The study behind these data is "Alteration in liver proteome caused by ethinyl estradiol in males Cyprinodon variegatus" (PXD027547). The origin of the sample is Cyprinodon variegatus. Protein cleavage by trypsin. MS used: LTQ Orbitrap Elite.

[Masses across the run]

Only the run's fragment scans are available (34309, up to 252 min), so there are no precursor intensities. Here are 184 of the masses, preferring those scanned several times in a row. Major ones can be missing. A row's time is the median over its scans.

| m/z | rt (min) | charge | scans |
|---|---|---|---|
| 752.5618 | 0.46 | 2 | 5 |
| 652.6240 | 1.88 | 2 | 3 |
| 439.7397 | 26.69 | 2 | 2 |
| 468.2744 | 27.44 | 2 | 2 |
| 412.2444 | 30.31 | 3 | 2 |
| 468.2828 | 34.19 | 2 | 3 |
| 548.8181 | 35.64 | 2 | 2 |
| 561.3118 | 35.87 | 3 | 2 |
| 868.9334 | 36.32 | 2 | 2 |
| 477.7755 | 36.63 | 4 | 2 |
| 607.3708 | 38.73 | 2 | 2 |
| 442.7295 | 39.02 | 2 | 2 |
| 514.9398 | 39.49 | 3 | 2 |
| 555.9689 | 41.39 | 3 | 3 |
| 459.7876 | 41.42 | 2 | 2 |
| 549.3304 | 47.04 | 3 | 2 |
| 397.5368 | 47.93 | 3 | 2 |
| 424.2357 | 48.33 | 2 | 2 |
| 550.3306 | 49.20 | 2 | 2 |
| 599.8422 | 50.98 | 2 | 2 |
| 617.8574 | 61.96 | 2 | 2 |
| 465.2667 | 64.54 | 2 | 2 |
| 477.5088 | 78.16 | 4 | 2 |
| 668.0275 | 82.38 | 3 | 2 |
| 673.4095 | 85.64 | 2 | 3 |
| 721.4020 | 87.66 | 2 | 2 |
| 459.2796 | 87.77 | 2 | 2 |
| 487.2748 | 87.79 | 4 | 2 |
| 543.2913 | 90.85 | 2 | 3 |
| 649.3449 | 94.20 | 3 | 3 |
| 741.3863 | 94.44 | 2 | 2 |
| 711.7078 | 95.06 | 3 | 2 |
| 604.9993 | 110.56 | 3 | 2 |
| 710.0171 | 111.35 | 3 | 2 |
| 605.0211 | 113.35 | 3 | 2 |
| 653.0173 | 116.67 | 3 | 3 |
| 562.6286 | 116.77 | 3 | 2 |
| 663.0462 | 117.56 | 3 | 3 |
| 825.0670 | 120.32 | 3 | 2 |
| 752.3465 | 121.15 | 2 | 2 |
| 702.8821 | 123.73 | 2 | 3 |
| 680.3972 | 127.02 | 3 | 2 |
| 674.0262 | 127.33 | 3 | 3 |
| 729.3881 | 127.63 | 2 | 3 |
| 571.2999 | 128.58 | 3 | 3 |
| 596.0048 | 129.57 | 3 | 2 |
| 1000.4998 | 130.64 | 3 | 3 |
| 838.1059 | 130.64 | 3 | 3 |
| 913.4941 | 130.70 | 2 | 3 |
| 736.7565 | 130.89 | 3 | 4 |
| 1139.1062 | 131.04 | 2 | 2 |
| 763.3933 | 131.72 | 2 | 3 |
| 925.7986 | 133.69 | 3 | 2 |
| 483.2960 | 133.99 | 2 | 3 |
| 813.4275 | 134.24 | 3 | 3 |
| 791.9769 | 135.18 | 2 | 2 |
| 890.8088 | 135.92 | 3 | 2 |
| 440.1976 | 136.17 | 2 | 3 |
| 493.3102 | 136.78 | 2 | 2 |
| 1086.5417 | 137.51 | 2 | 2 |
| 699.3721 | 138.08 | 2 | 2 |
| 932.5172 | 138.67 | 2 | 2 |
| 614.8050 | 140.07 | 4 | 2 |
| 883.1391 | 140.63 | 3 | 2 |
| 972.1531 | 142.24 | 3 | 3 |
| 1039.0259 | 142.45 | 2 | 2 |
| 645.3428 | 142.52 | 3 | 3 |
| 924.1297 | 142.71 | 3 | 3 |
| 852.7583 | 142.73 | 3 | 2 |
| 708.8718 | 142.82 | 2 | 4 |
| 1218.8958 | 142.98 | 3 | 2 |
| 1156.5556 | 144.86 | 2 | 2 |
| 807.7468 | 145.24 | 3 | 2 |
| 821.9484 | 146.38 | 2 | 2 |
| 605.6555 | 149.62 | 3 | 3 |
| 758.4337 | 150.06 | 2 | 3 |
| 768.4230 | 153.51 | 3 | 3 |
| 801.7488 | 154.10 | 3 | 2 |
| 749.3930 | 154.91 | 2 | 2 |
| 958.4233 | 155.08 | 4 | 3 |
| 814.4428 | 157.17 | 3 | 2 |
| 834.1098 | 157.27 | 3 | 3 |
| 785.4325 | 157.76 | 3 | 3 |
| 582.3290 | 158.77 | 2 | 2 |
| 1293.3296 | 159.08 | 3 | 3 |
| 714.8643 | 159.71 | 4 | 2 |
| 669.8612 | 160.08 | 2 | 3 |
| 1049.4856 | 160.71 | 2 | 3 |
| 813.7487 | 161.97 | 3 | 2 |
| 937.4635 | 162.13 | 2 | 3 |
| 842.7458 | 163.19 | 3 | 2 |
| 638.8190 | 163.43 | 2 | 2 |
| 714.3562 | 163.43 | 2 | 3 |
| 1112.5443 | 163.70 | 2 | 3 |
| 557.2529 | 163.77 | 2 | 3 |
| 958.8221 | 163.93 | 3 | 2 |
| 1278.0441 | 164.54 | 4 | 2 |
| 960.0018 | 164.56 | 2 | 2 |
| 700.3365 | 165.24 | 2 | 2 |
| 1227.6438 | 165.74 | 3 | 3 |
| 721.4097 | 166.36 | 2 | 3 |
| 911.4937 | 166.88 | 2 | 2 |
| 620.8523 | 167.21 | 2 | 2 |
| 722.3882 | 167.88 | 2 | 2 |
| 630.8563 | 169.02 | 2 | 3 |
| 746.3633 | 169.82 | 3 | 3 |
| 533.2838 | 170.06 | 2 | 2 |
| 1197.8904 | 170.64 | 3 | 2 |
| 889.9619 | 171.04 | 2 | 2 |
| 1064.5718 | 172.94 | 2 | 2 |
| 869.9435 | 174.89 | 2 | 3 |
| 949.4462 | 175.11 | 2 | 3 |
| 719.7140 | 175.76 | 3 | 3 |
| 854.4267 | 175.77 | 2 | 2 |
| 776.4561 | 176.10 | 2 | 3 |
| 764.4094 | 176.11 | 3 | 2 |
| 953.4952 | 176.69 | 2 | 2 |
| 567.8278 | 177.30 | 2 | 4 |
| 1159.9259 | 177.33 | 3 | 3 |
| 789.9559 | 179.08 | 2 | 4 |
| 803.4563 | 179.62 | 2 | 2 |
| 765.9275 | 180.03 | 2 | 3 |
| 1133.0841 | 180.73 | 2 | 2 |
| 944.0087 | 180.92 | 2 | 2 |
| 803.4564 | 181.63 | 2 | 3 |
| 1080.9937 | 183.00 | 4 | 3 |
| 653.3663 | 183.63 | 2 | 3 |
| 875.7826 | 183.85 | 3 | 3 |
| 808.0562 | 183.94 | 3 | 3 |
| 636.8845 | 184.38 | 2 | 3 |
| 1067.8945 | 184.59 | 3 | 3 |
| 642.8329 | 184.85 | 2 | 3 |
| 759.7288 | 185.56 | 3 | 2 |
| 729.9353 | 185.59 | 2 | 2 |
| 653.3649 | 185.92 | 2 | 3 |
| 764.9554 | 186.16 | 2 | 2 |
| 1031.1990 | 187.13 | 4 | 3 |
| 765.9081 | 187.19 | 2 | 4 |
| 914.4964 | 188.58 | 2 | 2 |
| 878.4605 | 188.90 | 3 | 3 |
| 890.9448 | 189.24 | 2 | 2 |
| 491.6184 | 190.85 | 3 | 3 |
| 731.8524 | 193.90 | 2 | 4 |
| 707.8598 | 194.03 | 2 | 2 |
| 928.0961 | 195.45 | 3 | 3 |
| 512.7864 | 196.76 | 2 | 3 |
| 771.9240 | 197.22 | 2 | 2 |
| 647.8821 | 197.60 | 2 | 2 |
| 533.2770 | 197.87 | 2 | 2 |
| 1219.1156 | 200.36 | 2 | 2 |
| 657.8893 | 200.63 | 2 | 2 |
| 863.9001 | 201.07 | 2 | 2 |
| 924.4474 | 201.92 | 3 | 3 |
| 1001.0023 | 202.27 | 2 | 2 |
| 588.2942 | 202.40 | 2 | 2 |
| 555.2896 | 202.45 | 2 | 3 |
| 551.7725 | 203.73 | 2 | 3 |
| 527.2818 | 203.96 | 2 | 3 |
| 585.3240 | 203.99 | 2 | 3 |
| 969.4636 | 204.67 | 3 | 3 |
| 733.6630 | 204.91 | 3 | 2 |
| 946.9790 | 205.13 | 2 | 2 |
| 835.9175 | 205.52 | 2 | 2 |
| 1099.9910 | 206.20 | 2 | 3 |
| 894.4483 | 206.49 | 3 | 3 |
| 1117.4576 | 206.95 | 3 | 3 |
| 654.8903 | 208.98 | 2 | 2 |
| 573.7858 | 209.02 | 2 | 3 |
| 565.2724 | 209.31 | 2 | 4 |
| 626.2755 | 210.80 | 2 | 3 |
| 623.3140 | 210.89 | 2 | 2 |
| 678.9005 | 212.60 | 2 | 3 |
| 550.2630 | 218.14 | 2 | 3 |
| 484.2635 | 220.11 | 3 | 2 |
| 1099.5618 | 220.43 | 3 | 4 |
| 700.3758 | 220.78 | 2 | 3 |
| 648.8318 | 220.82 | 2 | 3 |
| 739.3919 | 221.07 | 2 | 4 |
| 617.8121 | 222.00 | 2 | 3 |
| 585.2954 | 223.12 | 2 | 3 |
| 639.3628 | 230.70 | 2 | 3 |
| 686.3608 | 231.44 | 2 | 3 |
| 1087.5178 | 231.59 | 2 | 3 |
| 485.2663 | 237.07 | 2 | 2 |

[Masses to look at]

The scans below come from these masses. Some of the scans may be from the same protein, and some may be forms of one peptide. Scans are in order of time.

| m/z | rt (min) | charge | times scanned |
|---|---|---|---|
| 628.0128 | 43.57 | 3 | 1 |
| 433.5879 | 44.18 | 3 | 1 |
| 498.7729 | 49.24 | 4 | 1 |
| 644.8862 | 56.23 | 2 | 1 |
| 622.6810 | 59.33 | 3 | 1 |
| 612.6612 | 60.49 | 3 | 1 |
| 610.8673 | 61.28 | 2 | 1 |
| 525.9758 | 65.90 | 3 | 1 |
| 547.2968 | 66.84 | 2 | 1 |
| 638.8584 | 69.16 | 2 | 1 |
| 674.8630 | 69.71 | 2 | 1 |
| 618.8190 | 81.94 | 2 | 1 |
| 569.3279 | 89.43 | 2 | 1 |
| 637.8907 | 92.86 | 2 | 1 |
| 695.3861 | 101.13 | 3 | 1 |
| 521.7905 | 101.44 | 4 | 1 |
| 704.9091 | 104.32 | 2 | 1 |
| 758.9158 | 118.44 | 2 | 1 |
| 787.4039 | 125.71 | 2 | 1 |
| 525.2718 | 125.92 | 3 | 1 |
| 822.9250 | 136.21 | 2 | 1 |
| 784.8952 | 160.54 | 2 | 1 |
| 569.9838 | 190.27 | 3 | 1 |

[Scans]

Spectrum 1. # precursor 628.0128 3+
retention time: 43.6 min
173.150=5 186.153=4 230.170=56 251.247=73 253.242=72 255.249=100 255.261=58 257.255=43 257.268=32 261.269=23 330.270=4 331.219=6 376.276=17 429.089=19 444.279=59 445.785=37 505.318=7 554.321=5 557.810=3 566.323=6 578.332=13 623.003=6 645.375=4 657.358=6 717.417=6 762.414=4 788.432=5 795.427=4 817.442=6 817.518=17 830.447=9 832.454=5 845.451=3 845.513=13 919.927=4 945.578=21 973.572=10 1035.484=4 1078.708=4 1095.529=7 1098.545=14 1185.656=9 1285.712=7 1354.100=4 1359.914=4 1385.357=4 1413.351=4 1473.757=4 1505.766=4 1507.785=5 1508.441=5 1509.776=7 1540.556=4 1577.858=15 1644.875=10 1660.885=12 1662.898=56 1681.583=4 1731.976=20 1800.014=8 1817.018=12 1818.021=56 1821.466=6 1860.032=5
Peak assignments: {"376.276": "y1 +K(tmt)", "505.318": "y2 +E", "762.414": "y4 +EQ", "845.513": "b3 +(tmt)-EK(tmt)E", "973.572": "b4 +Q", "845.451": "y5-CH4SO", "1185.656": "b6-CH4SO", "331.219": "a1", "817.518": "a3", "945.578": "a4", "230.170": "whole tag"}
Putative peptide: (tmt)-EK(tmt)EQM(ox)EQEK(tmt), probability 90%

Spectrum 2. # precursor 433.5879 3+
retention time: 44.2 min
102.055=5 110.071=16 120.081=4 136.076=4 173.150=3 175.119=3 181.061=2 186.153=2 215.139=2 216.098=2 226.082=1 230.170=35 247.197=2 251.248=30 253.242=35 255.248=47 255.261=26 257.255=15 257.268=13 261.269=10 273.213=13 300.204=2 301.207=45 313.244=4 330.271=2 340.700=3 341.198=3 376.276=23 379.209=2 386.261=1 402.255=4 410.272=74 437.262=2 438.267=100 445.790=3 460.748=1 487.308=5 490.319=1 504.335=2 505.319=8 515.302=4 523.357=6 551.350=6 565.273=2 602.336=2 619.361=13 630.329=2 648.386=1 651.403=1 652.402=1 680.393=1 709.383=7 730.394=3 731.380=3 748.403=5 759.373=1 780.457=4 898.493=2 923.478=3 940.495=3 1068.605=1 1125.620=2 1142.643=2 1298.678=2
Peak assignments: {"376.276": "y1 +K(tmt)", "505.319": "y2 +E", "619.361": "y3 +N", "748.403": "y4 +E", "301.207": "b1 +(tmt)-A", "438.267": "b2 +H", "551.350": "b3 +L", "680.393": "b4 +E", "340.700": "b4^2", "923.478": "b6 +NE", "487.308": "y2-H2O", "602.336": "y3-NH3", "730.394": "y4-H2O", "731.380": "y4-NH3", "273.213": "a1", "410.272": "a2", "523.357": "a3", "652.402": "a4", "102.055": "Imm-E", "110.071": "Imm-H", "230.170": "whole tag"}
Putative peptide: (tmt)-AHLENEK(tmt), probability 99%

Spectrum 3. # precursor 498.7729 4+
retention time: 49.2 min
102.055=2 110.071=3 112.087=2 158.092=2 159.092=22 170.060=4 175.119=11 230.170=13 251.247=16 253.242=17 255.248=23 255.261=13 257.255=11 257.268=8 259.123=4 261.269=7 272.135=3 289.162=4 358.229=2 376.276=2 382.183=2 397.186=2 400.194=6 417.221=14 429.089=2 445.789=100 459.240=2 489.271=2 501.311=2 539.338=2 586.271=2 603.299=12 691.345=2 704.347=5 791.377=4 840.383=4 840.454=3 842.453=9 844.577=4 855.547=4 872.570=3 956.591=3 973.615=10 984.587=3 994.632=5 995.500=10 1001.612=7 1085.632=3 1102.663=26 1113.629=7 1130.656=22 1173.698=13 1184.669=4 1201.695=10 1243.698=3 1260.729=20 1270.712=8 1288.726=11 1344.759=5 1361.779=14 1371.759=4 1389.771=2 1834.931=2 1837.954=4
Peak assignments: {"175.119": "y1 +R", "289.162": "y2 +N", "417.221": "y3 +Q", "603.299": "y4 +W", "704.347": "y5 +T", "791.377": "y6 +S", "872.570": "b3 +(tmt)-RK(tmt)E", "1001.612": "b4 +E", "501.311": "b4^2", "1130.656": "b5 +E", "1201.695": "b6 +A", "1288.726": "b7 +S", "1389.771": "b8 +T", "158.092": "y1-NH3", "272.135": "y2-NH3", "400.194": "y3-NH3", "586.271": "y4-NH3", "855.547": "b3-NH3", "984.587": "b4-NH3", "1113.629": "b5-NH3", "1184.669": "b6-NH3", "1270.712": "b7-H2O", "1371.759": "b8-H2O", "844.577": "a3", "973.615": "a4", "1102.663": "a5", "1173.698": "a6", "1260.729": "a7", "1361.779": "a8", "102.055": "Imm-E", "112.087": "Imm-R-NH3", "159.092": "Imm-W", "230.170": "whole tag"}
Putative peptide: (tmt)-RK(tmt)EEEASTWQNR, probability 99%

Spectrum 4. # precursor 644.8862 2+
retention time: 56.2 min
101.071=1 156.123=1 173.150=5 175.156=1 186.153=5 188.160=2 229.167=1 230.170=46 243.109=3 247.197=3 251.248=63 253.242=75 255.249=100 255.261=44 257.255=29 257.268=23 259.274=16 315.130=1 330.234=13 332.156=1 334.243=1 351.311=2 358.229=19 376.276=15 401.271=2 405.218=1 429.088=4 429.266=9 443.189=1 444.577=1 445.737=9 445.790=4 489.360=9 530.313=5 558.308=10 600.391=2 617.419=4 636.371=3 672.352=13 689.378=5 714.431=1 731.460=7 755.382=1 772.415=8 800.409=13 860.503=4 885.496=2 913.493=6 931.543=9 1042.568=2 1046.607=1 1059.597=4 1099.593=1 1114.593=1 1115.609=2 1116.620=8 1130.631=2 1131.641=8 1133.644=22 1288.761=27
Peak assignments: {"376.276": "y1 +K(tmt)", "489.360": "y2 +L", "617.419": "y3 +Q", "731.460": "y4 +N", "860.503": "y5 +E", "931.543": "y6 +A", "358.229": "b1 +(tmt)-Q", "429.266": "b2 +A", "558.308": "b3 +E", "672.352": "b4 +N", "800.409": "b5 +Q", "913.493": "b6 +L", "600.391": "y3-NH3", "714.431": "y4-NH3", "330.234": "a1", "401.271": "a2", "530.313": "a3", "772.415": "a5", "885.496": "a6", "636.371": "precursor-NH3^2", "1288.761": "precursor", "315.130": "internal-AEN", "443.189": "internal-AENQ", "101.071": "Imm-Q", "230.170": "whole tag"}
Putative peptide: (tmt)-QAENQLK(tmt), probability 99%

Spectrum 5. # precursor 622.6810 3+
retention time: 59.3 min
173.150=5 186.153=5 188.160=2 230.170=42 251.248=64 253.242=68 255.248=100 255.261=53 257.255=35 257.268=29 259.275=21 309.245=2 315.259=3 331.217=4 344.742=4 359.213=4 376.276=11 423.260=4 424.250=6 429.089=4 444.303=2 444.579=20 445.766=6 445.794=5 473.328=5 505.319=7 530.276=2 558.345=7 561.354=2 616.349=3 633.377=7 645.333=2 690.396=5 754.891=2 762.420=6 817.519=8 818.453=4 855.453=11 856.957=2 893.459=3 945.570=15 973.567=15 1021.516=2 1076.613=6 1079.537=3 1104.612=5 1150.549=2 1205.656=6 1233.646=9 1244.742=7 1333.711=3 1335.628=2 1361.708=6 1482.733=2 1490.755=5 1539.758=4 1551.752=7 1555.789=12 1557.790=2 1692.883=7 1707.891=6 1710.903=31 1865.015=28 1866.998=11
Against scan 1, the neutral mass is about 16.00 Da lighter. The peaks in common include scan 1's b4, y1, y2 and y4.
Peak assignments: {"376.276": "y1 +K(tmt)", "505.319": "y2 +E", "633.377": "y3 +Q", "762.420": "y4 +E", "893.459": "y5 +M", "1021.516": "y6 +Q", "359.213": "b1 +(tmt)-E", "423.260": "b3^2 +K(tmt)E", "973.567": "b4 +Q", "1104.612": "b5 +M", "1233.646": "b6 +E", "1361.708": "b7 +Q", "1490.755": "b8 +E", "616.349": "y3-NH3", "331.217": "a1", "817.519": "a3", "945.570": "a4", "1076.613": "a5", "1205.656": "a6", "1333.711": "a7", "230.170": "whole tag"}
Putative peptide: (tmt)-EK(tmt)EQMEQEK(tmt), probability 90%

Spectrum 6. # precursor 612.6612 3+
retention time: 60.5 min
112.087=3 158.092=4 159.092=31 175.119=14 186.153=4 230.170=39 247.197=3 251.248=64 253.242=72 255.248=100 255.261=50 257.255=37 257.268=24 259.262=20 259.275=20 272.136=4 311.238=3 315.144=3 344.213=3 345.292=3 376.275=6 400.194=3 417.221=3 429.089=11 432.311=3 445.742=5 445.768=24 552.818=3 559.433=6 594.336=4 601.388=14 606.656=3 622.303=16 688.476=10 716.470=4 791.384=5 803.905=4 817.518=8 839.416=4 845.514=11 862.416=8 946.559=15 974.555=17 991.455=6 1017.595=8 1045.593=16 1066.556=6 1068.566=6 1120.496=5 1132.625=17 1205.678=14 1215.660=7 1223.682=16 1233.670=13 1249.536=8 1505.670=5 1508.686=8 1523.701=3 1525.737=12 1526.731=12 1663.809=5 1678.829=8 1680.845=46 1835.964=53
Against scan 3, the neutral mass is about 156.10 Da lighter. Shared peaks include that scan's y1, y3 and y6. Shifted by that mass: that scan's b3 to 716.470 (b2 here), b4 to 845.514 (b3 here), b5 to 974.555 (b4 here), b6 to 1045.593 (b5 here), b7 to 1132.625 (b6 here).
Peak assignments: {"175.119": "y1 +R", "417.221": "y3 +QN", "791.384": "y6 +STW", "862.416": "y7 +A", "991.455": "y8 +E", "1120.496": "y9 +E", "1249.536": "y10 +E", "716.470": "b2 +(tmt)-K(tmt)E", "845.514": "b3 +E", "974.555": "b4 +E", "1045.593": "b5 +A", "1132.625": "b6 +S", "1233.670": "b7 +T", "158.092": "y1-NH3", "272.136": "y2-NH3", "400.194": "y3-NH3", "1215.660": "b7-H2O", "559.433": "a1", "688.476": "a2", "817.518": "a3", "946.559": "a4", "1017.595": "a5", "1205.678": "a7", "606.656": "precursor-H2O^3", "1835.964": "precursor", "112.087": "Imm-R-NH3", "159.092": "Imm-W", "230.170": "whole tag"}
Putative peptide: (tmt)-K(tmt)EEEASTWQNR, probability 99%

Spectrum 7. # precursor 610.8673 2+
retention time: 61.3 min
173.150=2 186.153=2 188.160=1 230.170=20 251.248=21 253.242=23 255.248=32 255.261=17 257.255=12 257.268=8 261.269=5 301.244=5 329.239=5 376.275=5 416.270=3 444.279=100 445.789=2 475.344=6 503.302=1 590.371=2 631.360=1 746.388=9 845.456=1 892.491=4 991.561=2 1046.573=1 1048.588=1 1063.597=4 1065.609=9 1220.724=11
Peak assignments: {"376.275": "y1 +K(tmt)", "475.344": "y2 +V", "590.371": "y3 +D", "892.491": "y6 +SSQ", "329.239": "b1 +(tmt)-V", "416.270": "b2 +S", "503.302": "b3 +S", "631.360": "b4 +Q", "746.388": "b5 +D", "845.456": "b6 +V", "301.244": "a1", "1220.724": "precursor", "230.170": "whole tag"}
Putative peptide: (tmt)-VSSQDVK(tmt), probability 90%

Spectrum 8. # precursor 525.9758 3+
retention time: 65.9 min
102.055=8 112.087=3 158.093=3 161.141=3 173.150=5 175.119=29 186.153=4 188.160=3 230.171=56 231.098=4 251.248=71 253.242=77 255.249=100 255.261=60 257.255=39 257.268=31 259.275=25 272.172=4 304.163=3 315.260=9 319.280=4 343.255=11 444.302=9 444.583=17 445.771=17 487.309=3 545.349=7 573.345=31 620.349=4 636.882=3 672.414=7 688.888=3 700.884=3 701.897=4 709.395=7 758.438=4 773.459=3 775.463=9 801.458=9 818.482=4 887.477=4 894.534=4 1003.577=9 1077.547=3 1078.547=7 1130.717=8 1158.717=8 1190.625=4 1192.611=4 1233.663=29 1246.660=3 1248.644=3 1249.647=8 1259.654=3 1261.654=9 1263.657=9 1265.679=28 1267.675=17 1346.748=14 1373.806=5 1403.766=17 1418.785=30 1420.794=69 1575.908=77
Peak assignments: {"175.119": "y1 +R", "304.163": "y2 +E", "775.463": "y4 +K(tmt)N", "1003.577": "y6 +VE", "1233.663": "y8 +TE", "343.255": "b1 +(tmt)-L", "444.302": "b2 +T", "573.345": "b3 +E", "672.414": "b4 +V", "801.458": "b5 +E", "1158.717": "b6 +K(tmt)", "636.882": "b7^2 +N", "158.093": "y1-NH3", "758.438": "y4-NH3", "887.477": "y5-NH3", "315.260": "a1", "545.349": "a3", "773.459": "a5", "1130.717": "a6", "1575.908": "precursor", "102.055": "Imm-E", "112.087": "Imm-R-NH3", "230.171": "whole tag"}
Putative peptide: (tmt)-LTEVEK(tmt)NER, probability 99%

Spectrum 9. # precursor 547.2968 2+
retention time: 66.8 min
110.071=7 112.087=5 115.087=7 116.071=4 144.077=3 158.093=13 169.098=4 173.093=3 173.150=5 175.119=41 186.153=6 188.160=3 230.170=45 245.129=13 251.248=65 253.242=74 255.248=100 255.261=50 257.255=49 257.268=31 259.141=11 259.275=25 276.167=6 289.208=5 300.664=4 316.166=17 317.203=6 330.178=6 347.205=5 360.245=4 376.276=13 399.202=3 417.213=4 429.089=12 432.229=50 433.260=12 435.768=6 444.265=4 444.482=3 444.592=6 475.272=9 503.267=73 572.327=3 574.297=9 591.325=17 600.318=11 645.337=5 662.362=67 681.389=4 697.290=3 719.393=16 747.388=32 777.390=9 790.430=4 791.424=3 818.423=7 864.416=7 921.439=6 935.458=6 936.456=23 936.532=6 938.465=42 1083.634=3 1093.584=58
Peak assignments: {"175.119": "y1 +R", "276.167": "y2 +T", "347.205": "y3 +A", "591.325": "y5 +PF", "662.362": "y6 +A", "777.390": "y7 +D", "317.203": "b1 +(tmt)-S", "432.229": "b2 +D", "503.267": "b3 +A", "600.318": "b4 +P", "747.388": "b5 +F", "818.423": "b6 +A", "158.093": "y1-NH3", "259.141": "y2-NH3", "330.178": "y3-NH3", "574.297": "y5-NH3", "645.337": "y6-NH3", "289.208": "a1", "475.272": "a3", "572.327": "a4", "719.393": "a5", "790.430": "a6", "1093.584": "precursor", "316.166": "internal-APF", "417.213": "internal-PFAT", "112.087": "Imm-R-NH3", "230.170": "whole tag"}
Putative peptide: (tmt)-SDAPFATR, probability 99%

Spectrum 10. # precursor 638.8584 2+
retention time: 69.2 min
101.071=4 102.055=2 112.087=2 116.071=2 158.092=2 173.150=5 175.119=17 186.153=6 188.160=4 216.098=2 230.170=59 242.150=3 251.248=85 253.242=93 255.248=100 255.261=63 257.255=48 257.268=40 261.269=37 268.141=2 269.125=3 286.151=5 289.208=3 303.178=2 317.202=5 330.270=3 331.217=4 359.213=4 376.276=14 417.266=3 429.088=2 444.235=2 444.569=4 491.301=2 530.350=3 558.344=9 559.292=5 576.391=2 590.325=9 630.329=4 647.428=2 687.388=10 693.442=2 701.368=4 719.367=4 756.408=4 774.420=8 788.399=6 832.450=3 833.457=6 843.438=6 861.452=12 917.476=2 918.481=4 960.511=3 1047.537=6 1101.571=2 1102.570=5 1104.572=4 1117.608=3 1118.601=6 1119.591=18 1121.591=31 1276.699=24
Peak assignments: {"175.119": "y1 +R", "303.178": "y2 +Q", "590.325": "y5 +SSL", "719.367": "y6 +E", "832.450": "y7 +L", "960.511": "y8 +Q", "317.202": "b1 +(tmt)-S", "558.344": "b3 +QL", "687.388": "b4 +E", "774.420": "b5 +S", "861.452": "b6 +S", "158.092": "y1-NH3", "286.151": "y2-NH3", "756.408": "b5-H2O", "843.438": "b6-H2O", "289.208": "a1", "417.266": "a2", "530.350": "a3", "833.457": "a6", "1276.699": "precursor", "101.071": "Imm-Q", "102.055": "Imm-E", "112.087": "Imm-R-NH3", "230.170": "whole tag"}
Putative peptide: (tmt)-SQLESSLQR, probability 90%

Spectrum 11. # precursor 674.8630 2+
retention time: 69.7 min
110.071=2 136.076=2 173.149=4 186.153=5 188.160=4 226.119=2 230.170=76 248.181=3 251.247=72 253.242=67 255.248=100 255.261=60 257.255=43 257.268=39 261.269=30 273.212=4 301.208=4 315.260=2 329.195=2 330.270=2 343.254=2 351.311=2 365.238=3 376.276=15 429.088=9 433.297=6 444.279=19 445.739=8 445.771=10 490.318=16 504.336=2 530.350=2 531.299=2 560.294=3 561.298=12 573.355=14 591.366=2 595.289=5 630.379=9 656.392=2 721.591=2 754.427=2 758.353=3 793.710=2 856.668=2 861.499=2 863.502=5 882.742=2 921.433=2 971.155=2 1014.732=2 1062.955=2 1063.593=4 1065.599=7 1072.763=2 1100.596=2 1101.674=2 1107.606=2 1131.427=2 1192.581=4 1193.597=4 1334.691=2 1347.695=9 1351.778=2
Peak assignments: {"376.276": "y1 +K(tmt)", "504.336": "y2 +Q", "591.366": "y3 +S", "754.427": "y4 +Y", "595.289": "b3 +(tmt)-YSD", "758.353": "b4 +Y", "573.355": "y3-H2O", "365.238": "a1", "136.076": "Imm-Y", "230.170": "whole tag"}
Putative peptide: (tmt)-YSDYSQK(tmt), probability 50% or other, probability 50%

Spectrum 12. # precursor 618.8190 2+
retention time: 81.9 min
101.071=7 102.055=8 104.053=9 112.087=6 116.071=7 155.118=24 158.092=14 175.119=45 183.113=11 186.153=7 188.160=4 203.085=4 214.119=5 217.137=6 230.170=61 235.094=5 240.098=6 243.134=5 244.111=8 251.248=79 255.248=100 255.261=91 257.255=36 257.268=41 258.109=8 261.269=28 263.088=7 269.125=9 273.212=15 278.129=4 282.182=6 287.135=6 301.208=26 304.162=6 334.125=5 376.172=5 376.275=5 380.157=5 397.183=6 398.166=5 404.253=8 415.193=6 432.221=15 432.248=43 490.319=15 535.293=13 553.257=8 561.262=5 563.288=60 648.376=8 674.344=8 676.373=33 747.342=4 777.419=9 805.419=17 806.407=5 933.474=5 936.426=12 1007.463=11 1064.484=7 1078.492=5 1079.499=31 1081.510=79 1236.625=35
Peak assignments: {"175.119": "y1 +R", "304.162": "y2 +E", "432.221": "y3 +Q", "561.262": "y4 +E", "674.344": "y5 +L", "936.426": "y7 +MM", "301.208": "b1 +(tmt)-A", "432.248": "b2 +M", "563.288": "b3 +M", "676.373": "b4 +L", "805.419": "b5 +E", "933.474": "b6 +Q", "158.092": "y1-NH3", "287.135": "y2-NH3", "415.193": "y3-NH3", "273.212": "a1", "404.253": "a2", "535.293": "a3", "648.376": "a4", "777.419": "a5", "1236.625": "precursor", "376.172": "internal-MML", "101.071": "Imm-Q", "102.055": "Imm-E", "104.053": "Imm-M", "112.087": "Imm-R-NH3", "230.170": "whole tag"}
Putative peptide: (tmt)-AMMLEQER, probability 99%

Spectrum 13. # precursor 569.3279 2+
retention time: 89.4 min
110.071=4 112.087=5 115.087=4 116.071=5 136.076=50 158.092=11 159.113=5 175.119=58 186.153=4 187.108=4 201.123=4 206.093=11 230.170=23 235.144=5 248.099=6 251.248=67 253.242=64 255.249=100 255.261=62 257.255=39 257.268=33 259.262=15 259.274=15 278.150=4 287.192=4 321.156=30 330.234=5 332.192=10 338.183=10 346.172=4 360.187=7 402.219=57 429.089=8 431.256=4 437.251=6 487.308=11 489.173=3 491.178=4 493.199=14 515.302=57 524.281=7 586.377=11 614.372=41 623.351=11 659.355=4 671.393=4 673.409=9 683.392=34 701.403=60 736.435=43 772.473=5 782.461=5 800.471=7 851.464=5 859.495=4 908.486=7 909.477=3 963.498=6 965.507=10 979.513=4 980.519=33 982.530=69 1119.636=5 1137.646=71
Peak assignments: {"175.119": "y1 +R", "338.183": "y2 +Y", "437.251": "y3 +V", "524.281": "y4 +S", "623.351": "y5 +V", "736.435": "y6 +I", "851.464": "y7 +D", "287.192": "b1 +(tmt)-G", "402.219": "b2 +D", "515.302": "b3 +I", "614.372": "b4 +V", "701.403": "b5 +S", "800.471": "b6 +V", "158.092": "y1-NH3", "321.156": "y2-NH3", "683.392": "b5-H2O", "782.461": "b6-H2O", "487.308": "a3", "586.377": "a4", "673.409": "a5", "772.473": "a6", "1137.646": "precursor", "112.087": "Imm-R-NH3", "136.076": "Imm-Y", "230.170": "whole tag"}
Putative peptide: (tmt)-GDIVSVYR, probability 99%

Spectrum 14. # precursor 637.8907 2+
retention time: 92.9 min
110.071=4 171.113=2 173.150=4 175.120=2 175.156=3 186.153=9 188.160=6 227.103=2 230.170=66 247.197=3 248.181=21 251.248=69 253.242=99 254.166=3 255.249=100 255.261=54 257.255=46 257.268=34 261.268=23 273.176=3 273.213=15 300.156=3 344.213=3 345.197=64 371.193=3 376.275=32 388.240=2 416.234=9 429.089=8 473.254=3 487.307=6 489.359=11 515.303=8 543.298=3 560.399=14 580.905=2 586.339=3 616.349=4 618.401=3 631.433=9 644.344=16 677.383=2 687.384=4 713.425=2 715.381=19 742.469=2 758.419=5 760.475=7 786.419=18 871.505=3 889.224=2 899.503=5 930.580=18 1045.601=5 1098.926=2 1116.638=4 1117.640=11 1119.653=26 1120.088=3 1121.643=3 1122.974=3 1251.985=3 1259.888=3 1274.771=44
Peak assignments: {"376.275": "y1 +K(tmt)", "489.359": "y2 +I", "560.399": "y3 +A", "631.433": "y4 +A", "760.475": "y5 +E", "930.580": "y7 +AV", "345.197": "b1 +(tmt)-N(deam)", "416.234": "b2 +A", "515.303": "b3 +V", "644.344": "b4 +E", "715.381": "b5 +A", "786.419": "b6 +A", "899.503": "b7 +I", "742.469": "y5-H2O", "388.240": "a2", "487.307": "a3", "616.349": "a4", "687.384": "a5", "758.419": "a6", "871.505": "a7", "1274.771": "precursor", "300.156": "internal-AVE", "371.193": "internal-AVEA", "230.170": "whole tag"}
Putative peptide: (tmt)-N(deam)AVEAAIK(tmt), probability 99%

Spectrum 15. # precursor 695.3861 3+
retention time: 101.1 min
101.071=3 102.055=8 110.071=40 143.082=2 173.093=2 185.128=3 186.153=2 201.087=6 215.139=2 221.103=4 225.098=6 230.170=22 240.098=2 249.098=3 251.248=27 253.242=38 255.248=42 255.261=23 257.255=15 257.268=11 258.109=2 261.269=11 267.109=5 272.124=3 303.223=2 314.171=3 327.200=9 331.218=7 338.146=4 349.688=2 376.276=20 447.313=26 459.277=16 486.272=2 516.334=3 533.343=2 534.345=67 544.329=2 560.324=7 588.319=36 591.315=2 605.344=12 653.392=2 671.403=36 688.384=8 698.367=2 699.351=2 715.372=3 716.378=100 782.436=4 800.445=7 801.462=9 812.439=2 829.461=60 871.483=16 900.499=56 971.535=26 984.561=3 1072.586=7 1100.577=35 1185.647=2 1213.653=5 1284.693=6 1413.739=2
Peak assignments: {"376.276": "y1 +K(tmt)", "447.313": "y2 +A", "534.345": "y3 +S", "671.403": "y4 +H", "800.445": "y5 +E", "871.483": "y6 +A", "984.561": "y7 +L", "331.218": "b1 +(tmt)-T", "459.277": "b2 +Q", "588.319": "b3 +E", "716.378": "b4 +Q", "829.461": "b5 +L", "900.499": "b6 +A", "971.535": "b7 +A", "1100.577": "b8 +E", "1213.653": "b9 +L", "1284.693": "b10 +A", "1413.739": "b11 +E", "516.334": "y3-H2O", "653.392": "y4-H2O", "327.200": "y4-H2O^2", "782.436": "y5-H2O", "698.367": "b4-H2O", "699.351": "b4-NH3", "812.439": "b5-NH3", "303.223": "a1", "560.324": "a3", "688.384": "a4", "801.462": "a5", "1072.586": "a8", "143.082": "internal-AA", "173.093": "internal-AE-CO", "185.128": "internal-LA", "201.087": "internal-AE", "225.098": "internal-HS", "240.098": "internal-QE-H2O", "249.098": "internal-EH-H2O", "258.109": "internal-QE", "267.109": "internal-EH", "272.124": "internal-AAE", "314.171": "internal-AEL", "338.146": "internal-AEH", "101.071": "Imm-Q", "102.055": "Imm-E", "110.071": "Imm-H", "230.170": "whole tag"}
Putative peptide: (tmt)-TQEQLAAELAEHSAK(tmt), probability 99%

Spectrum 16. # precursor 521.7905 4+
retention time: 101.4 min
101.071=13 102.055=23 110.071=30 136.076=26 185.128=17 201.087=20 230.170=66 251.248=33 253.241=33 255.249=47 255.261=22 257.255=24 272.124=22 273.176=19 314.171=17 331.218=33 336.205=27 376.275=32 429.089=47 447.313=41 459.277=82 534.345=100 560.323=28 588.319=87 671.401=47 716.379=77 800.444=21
Same neutral mass as scan 15, in a different charge state and at about the same time. Shared peaks include scan 15's b2, b3, b4, y1, y2, y3, y4 and y5.
Peak assignments: {"376.275": "y1 +K(tmt)", "447.313": "y2 +A", "534.345": "y3 +S", "671.401": "y4 +H", "336.205": "y4^2", "800.444": "y5 +E", "331.218": "b1 +(tmt)-T", "459.277": "b2 +Q", "588.319": "b3 +E", "716.379": "b4 +Q", "560.323": "a3", "185.128": "internal-LA", "201.087": "internal-AE", "272.124": "internal-AAE", "314.171": "internal-AEL", "101.071": "Imm-Q", "102.055": "Imm-E", "110.071": "Imm-H", "230.170": "whole tag"}
Putative peptide: (tmt)-TQEQLAAELAEHSAK(tmt), probability 99%

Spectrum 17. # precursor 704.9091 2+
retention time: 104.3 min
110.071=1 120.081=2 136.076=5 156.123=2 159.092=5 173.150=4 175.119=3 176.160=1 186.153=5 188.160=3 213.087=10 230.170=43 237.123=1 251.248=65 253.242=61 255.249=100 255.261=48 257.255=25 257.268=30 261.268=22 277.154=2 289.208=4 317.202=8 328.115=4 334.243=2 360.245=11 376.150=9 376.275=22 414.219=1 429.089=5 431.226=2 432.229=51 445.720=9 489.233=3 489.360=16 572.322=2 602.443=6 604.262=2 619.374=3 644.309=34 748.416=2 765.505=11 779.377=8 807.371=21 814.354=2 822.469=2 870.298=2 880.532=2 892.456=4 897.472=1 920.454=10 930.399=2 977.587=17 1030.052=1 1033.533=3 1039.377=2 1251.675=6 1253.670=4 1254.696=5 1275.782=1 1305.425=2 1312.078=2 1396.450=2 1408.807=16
Peak assignments: {"376.275": "y1 +K(tmt)", "489.360": "y2 +L", "602.443": "y3 +I", "765.505": "y4 +Y", "880.532": "y5 +D", "977.587": "y6 +P", "317.202": "b1 +(tmt)-S", "432.229": "b2 +D", "644.309": "b4 +PD", "807.371": "b5 +Y", "920.454": "b6 +I", "1033.533": "b7 +L", "414.219": "b2-H2O", "289.208": "a1", "779.377": "a5", "892.456": "a6", "1408.807": "precursor", "328.115": "internal-DPD", "376.150": "internal-PDY", "489.233": "internal-PDYI", "136.076": "Imm-Y", "230.170": "whole tag"}
Putative peptide: (tmt)-SDPDYILK(tmt), probability 99%

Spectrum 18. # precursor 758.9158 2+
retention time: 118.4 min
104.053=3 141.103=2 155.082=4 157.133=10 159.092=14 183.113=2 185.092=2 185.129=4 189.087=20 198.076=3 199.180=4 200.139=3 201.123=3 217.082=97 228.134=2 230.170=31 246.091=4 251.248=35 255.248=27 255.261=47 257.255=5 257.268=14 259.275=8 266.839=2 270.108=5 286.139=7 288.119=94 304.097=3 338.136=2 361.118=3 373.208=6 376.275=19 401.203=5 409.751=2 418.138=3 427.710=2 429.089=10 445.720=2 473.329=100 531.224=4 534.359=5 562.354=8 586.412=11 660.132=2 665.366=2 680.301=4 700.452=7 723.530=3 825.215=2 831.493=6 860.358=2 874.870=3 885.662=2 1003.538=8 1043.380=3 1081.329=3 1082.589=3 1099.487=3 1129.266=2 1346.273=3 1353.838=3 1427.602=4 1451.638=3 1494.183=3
Peak assignments: {"376.275": "y1 +K(tmt)", "473.329": "y2 +P", "586.412": "y3 +L", "700.452": "y4 +N", "831.493": "y5 +M", "1003.538": "y7 +GD", "217.082": "b2 +SE", "288.119": "b3 +A", "401.203": "b4 +I", "270.108": "b3-H2O", "189.087": "a2", "373.208": "a4", "157.133": "internal-AI-CO", "185.129": "internal-AI", "200.139": "internal-NL-CO", "228.134": "internal-NL", "246.091": "internal-MN", "286.139": "internal-IGD", "304.097": "internal-GDM", "361.118": "internal-DMN", "418.138": "internal-GDMN", "104.053": "Imm-M", "230.170": "whole tag"}
Putative peptide: SEAIIGDMNLPK(tmt), probability 99%

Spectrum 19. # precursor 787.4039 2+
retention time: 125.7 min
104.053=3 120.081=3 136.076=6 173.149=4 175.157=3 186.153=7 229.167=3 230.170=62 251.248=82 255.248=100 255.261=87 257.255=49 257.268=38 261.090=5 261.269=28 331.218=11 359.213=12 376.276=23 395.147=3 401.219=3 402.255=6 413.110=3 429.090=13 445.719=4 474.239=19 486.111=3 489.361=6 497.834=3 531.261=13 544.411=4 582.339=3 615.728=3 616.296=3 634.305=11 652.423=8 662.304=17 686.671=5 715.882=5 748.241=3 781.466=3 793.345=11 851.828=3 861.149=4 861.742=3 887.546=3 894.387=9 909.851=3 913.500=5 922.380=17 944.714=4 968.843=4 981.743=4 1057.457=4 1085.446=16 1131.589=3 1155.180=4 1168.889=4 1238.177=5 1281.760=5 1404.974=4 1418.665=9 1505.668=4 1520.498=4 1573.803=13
Peak assignments: {"376.276": "y1 +K(tmt)", "489.361": "y2 +L", "652.423": "y3 +Y", "781.466": "y4 +E", "359.213": "b1 +(tmt)-E", "474.239": "b2 +D", "531.261": "b3 +G", "662.304": "b4 +M", "793.345": "b5 +M", "922.380": "b6 +E", "1085.446": "b7 +Y", "331.218": "a1", "634.305": "a4", "894.387": "a6", "1057.457": "a7", "1573.803": "precursor", "104.053": "Imm-M", "136.076": "Imm-Y", "230.170": "whole tag"}
Putative peptide: (tmt)-EDGMMEYLK(tmt), probability 99%

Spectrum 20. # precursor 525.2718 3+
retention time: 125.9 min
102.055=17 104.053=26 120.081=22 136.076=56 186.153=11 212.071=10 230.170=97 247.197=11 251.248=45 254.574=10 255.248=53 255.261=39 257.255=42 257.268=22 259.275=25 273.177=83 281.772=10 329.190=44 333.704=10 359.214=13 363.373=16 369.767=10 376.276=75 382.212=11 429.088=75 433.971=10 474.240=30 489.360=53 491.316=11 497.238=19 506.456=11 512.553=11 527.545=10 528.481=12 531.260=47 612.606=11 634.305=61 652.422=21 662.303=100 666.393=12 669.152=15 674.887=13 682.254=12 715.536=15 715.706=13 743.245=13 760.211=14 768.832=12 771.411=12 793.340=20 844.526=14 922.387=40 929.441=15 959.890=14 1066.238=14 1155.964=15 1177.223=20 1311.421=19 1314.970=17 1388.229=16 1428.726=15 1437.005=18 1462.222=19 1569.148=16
Same neutral mass as scan 19, in a different charge state and at about the same time. Recurring here: that scan's b2, b3, b4, b5, b6, y1, y2 and y3.
Peak assignments: {"376.276": "y1 +K(tmt)", "489.360": "y2 +L", "652.422": "y3 +Y", "359.214": "b1 +(tmt)-E", "474.240": "b2 +D", "531.260": "b3 +G", "662.303": "b4 +M", "793.340": "b5 +M", "922.387": "b6 +E", "634.305": "a4", "102.055": "Imm-E", "104.053": "Imm-M", "136.076": "Imm-Y", "230.170": "whole tag"}
Putative peptide: (tmt)-EDGMMEYLK(tmt), probability 99%

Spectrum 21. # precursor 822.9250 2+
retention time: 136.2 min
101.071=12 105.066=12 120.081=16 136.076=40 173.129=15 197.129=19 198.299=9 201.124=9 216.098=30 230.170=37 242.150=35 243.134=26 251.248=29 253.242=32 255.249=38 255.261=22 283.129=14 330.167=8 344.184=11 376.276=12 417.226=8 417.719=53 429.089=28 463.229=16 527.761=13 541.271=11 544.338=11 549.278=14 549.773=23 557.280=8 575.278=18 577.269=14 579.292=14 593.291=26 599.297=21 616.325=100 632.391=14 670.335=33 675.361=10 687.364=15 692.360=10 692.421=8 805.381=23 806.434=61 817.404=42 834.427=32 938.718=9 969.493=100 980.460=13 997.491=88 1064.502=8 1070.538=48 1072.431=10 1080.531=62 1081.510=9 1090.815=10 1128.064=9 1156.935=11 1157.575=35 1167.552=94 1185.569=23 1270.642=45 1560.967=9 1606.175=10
Peak assignments: {"616.325": "b3 +(tmt)-RDD", "687.364": "b4 +A", "834.427": "b5 +F", "997.491": "b6 +Y", "549.773": "b7^2 +T", "1185.569": "b8 +S", "593.291": "b8^2", "242.150": "y2-H2O", "243.134": "y2-NH3", "330.167": "y3-NH3", "599.297": "b3-NH3", "670.335": "b4-NH3", "817.404": "b5-NH3", "980.460": "b6-NH3", "1080.531": "b7-H2O", "1081.510": "b7-NH3", "1167.552": "b8-H2O", "806.434": "a5", "969.493": "a6", "1157.575": "a8", "173.129": "internal-SL-CO", "201.124": "internal-SL", "216.098": "internal-SQ", "101.071": "Imm-Q", "120.081": "Imm-F", "136.076": "Imm-Y", "230.170": "whole tag"}
Putative peptide: (tmt)-RDDAFYTSLSQI, probability 85% or other, probability 15%

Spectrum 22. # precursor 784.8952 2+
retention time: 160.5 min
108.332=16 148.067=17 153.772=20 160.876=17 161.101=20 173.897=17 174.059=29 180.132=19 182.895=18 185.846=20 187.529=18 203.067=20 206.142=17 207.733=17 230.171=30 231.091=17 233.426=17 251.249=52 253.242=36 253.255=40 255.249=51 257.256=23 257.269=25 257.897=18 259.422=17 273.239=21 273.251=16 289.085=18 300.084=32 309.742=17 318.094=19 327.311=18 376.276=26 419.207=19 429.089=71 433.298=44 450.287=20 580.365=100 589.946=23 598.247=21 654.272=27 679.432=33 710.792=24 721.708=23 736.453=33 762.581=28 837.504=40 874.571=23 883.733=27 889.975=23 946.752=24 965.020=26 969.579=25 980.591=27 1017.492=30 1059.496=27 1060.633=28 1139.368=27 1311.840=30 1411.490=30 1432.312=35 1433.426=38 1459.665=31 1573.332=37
Peak assignments: {"376.276": "y1 +K(tmt)", "433.298": "y2 +G", "580.365": "y3 +F", "679.432": "y4 +V", "736.453": "y5 +G", "837.504": "y6 +T", "174.059": "b1 +(ac)-M", "289.085": "b2 +D", "1060.633": "y8-H2O", "300.084": "internal-DSD-H2O", "318.094": "internal-DSD", "230.171": "whole tag"}
Putative peptide: (ac)-MDSDQITGVFGK(tmt), probability 99%

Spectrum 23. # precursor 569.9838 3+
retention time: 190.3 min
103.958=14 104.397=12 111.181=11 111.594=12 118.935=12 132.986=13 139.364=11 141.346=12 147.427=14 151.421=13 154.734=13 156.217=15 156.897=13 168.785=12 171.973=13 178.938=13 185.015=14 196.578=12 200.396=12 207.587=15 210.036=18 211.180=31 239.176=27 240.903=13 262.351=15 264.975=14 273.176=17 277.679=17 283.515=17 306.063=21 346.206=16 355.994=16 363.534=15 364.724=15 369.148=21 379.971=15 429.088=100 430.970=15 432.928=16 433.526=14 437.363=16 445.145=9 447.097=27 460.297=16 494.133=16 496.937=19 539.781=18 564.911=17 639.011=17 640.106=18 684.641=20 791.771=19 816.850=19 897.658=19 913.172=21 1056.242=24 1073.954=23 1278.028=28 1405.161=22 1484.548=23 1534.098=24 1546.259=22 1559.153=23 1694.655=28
Peak assignments: nothing assigned
Putative peptide: not identified

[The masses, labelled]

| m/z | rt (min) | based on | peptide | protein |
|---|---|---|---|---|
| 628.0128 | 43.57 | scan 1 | (tmt)-EK(tmt)EQM(ox)EQEK(tmt) | Ezrin b (A0A3Q2DNY9) |
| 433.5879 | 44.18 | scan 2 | (tmt)-AHLENEK(tmt) | Ezrin b (A0A3Q2DNY9) |
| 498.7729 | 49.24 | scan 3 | (tmt)-RK(tmt)EEEASTWQNR | Ezrin b (A0A3Q2DNY9) |
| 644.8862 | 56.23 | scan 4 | (tmt)-QAENQLK(tmt) | Ezrin b (A0A3Q2DNY9) |
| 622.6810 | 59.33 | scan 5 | (tmt)-EK(tmt)EQMEQEK(tmt) | Ezrin b (A0A3Q2DNY9) |
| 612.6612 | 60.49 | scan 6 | (tmt)-K(tmt)EEEASTWQNR | Ezrin b (A0A3Q2DNY9) |
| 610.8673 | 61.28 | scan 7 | (tmt)-VSSQDVK(tmt) | Ezrin b (A0A3Q2DNY9) |
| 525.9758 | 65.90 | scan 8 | (tmt)-LTEVEK(tmt)NER | Ezrin b (A0A3Q2DNY9) |
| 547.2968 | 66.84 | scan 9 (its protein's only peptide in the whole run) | (tmt)-SDAPFATR | Cytochrome c oxidase assembly factor 3 (A0A3Q2DWK2) (rests on one peptide) |
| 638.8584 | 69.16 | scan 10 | (tmt)-SQLESSLQR | Aldo-keto reductase family 7, member A3 (aflatoxin aldehyde reductase) (A0A3Q2GI98) |
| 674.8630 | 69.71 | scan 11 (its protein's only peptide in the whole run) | (tmt)-YSDYSQK(tmt) (uncertain) | Lysosomal dipeptide transporter MFSD1 (A0A3Q2C7K6), if the peptide is right (rests on one peptide) |
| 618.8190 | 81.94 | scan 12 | (tmt)-AMMLEQER | Ezrin b (A0A3Q2DNY9) |
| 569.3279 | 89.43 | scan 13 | (tmt)-GDIVSVYR | Deaminated glutathione amidase (A0A3Q2CZY5) |
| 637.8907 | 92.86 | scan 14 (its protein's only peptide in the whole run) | (tmt)-N(deam)AVEAAIK(tmt) | Aldehyde dehydrogenase 16 family, member A1 (A0A3Q2FW60) (rests on one peptide) |
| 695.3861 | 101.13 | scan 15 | (tmt)-TQEQLAAELAEHSAK(tmt) | Ezrin b (A0A3Q2DNY9) |
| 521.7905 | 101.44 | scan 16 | (tmt)-TQEQLAAELAEHSAK(tmt) | Ezrin b (A0A3Q2DNY9) |
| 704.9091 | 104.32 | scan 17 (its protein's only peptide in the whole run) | (tmt)-SDPDYILK(tmt) | Proliferation-associated 2G4, a (A0A3Q2DKN0) (rests on one peptide) |
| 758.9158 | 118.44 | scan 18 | SEAIIGDMNLPK(tmt) | Aldo-keto reductase family 7, member A3 (aflatoxin aldehyde reductase) (A0A3Q2GI98) |
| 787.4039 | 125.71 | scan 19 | (tmt)-EDGMMEYLK(tmt) | Ezrin b (A0A3Q2DNY9) |
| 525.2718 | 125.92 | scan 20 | (tmt)-EDGMMEYLK(tmt) | Ezrin b (A0A3Q2DNY9) |
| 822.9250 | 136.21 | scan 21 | (tmt)-RDDAFYTSLSQI | Deaminated glutathione amidase (A0A3Q2CZY5) |
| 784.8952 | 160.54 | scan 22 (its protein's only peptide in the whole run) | (ac)-MDSDQITGVFGK(tmt) | Acylamino-acid-releasing enzyme (A0A3Q2E0N8) (rests on one peptide) |
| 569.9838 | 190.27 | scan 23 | unlabelled | - |

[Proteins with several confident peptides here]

- Scans 1, 2, 3, 4, 5, 6, 7, 8, 12, 15, 16, 19 and 20: 10 peptides of Ezrin b (A0A3Q2DNY9). These scans cover residues 65-71, 185-193, 321-327, 336-344, 372-379, 406-427, 437-448 and 514-522 of its 582 residues.
- Scans 10 and 18: 2 peptides of Aldo-keto reductase family 7, member A3 (aflatoxin aldehyde reductase) (A0A3Q2GI98). These scans cover residues 80-91 and 114-122 of its 352 residues.
- Scans 13 and 21: 2 peptides of Deaminated glutathione amidase (A0A3Q2CZY5). These scans cover residues 136-143 and 300-311 of its 311 residues.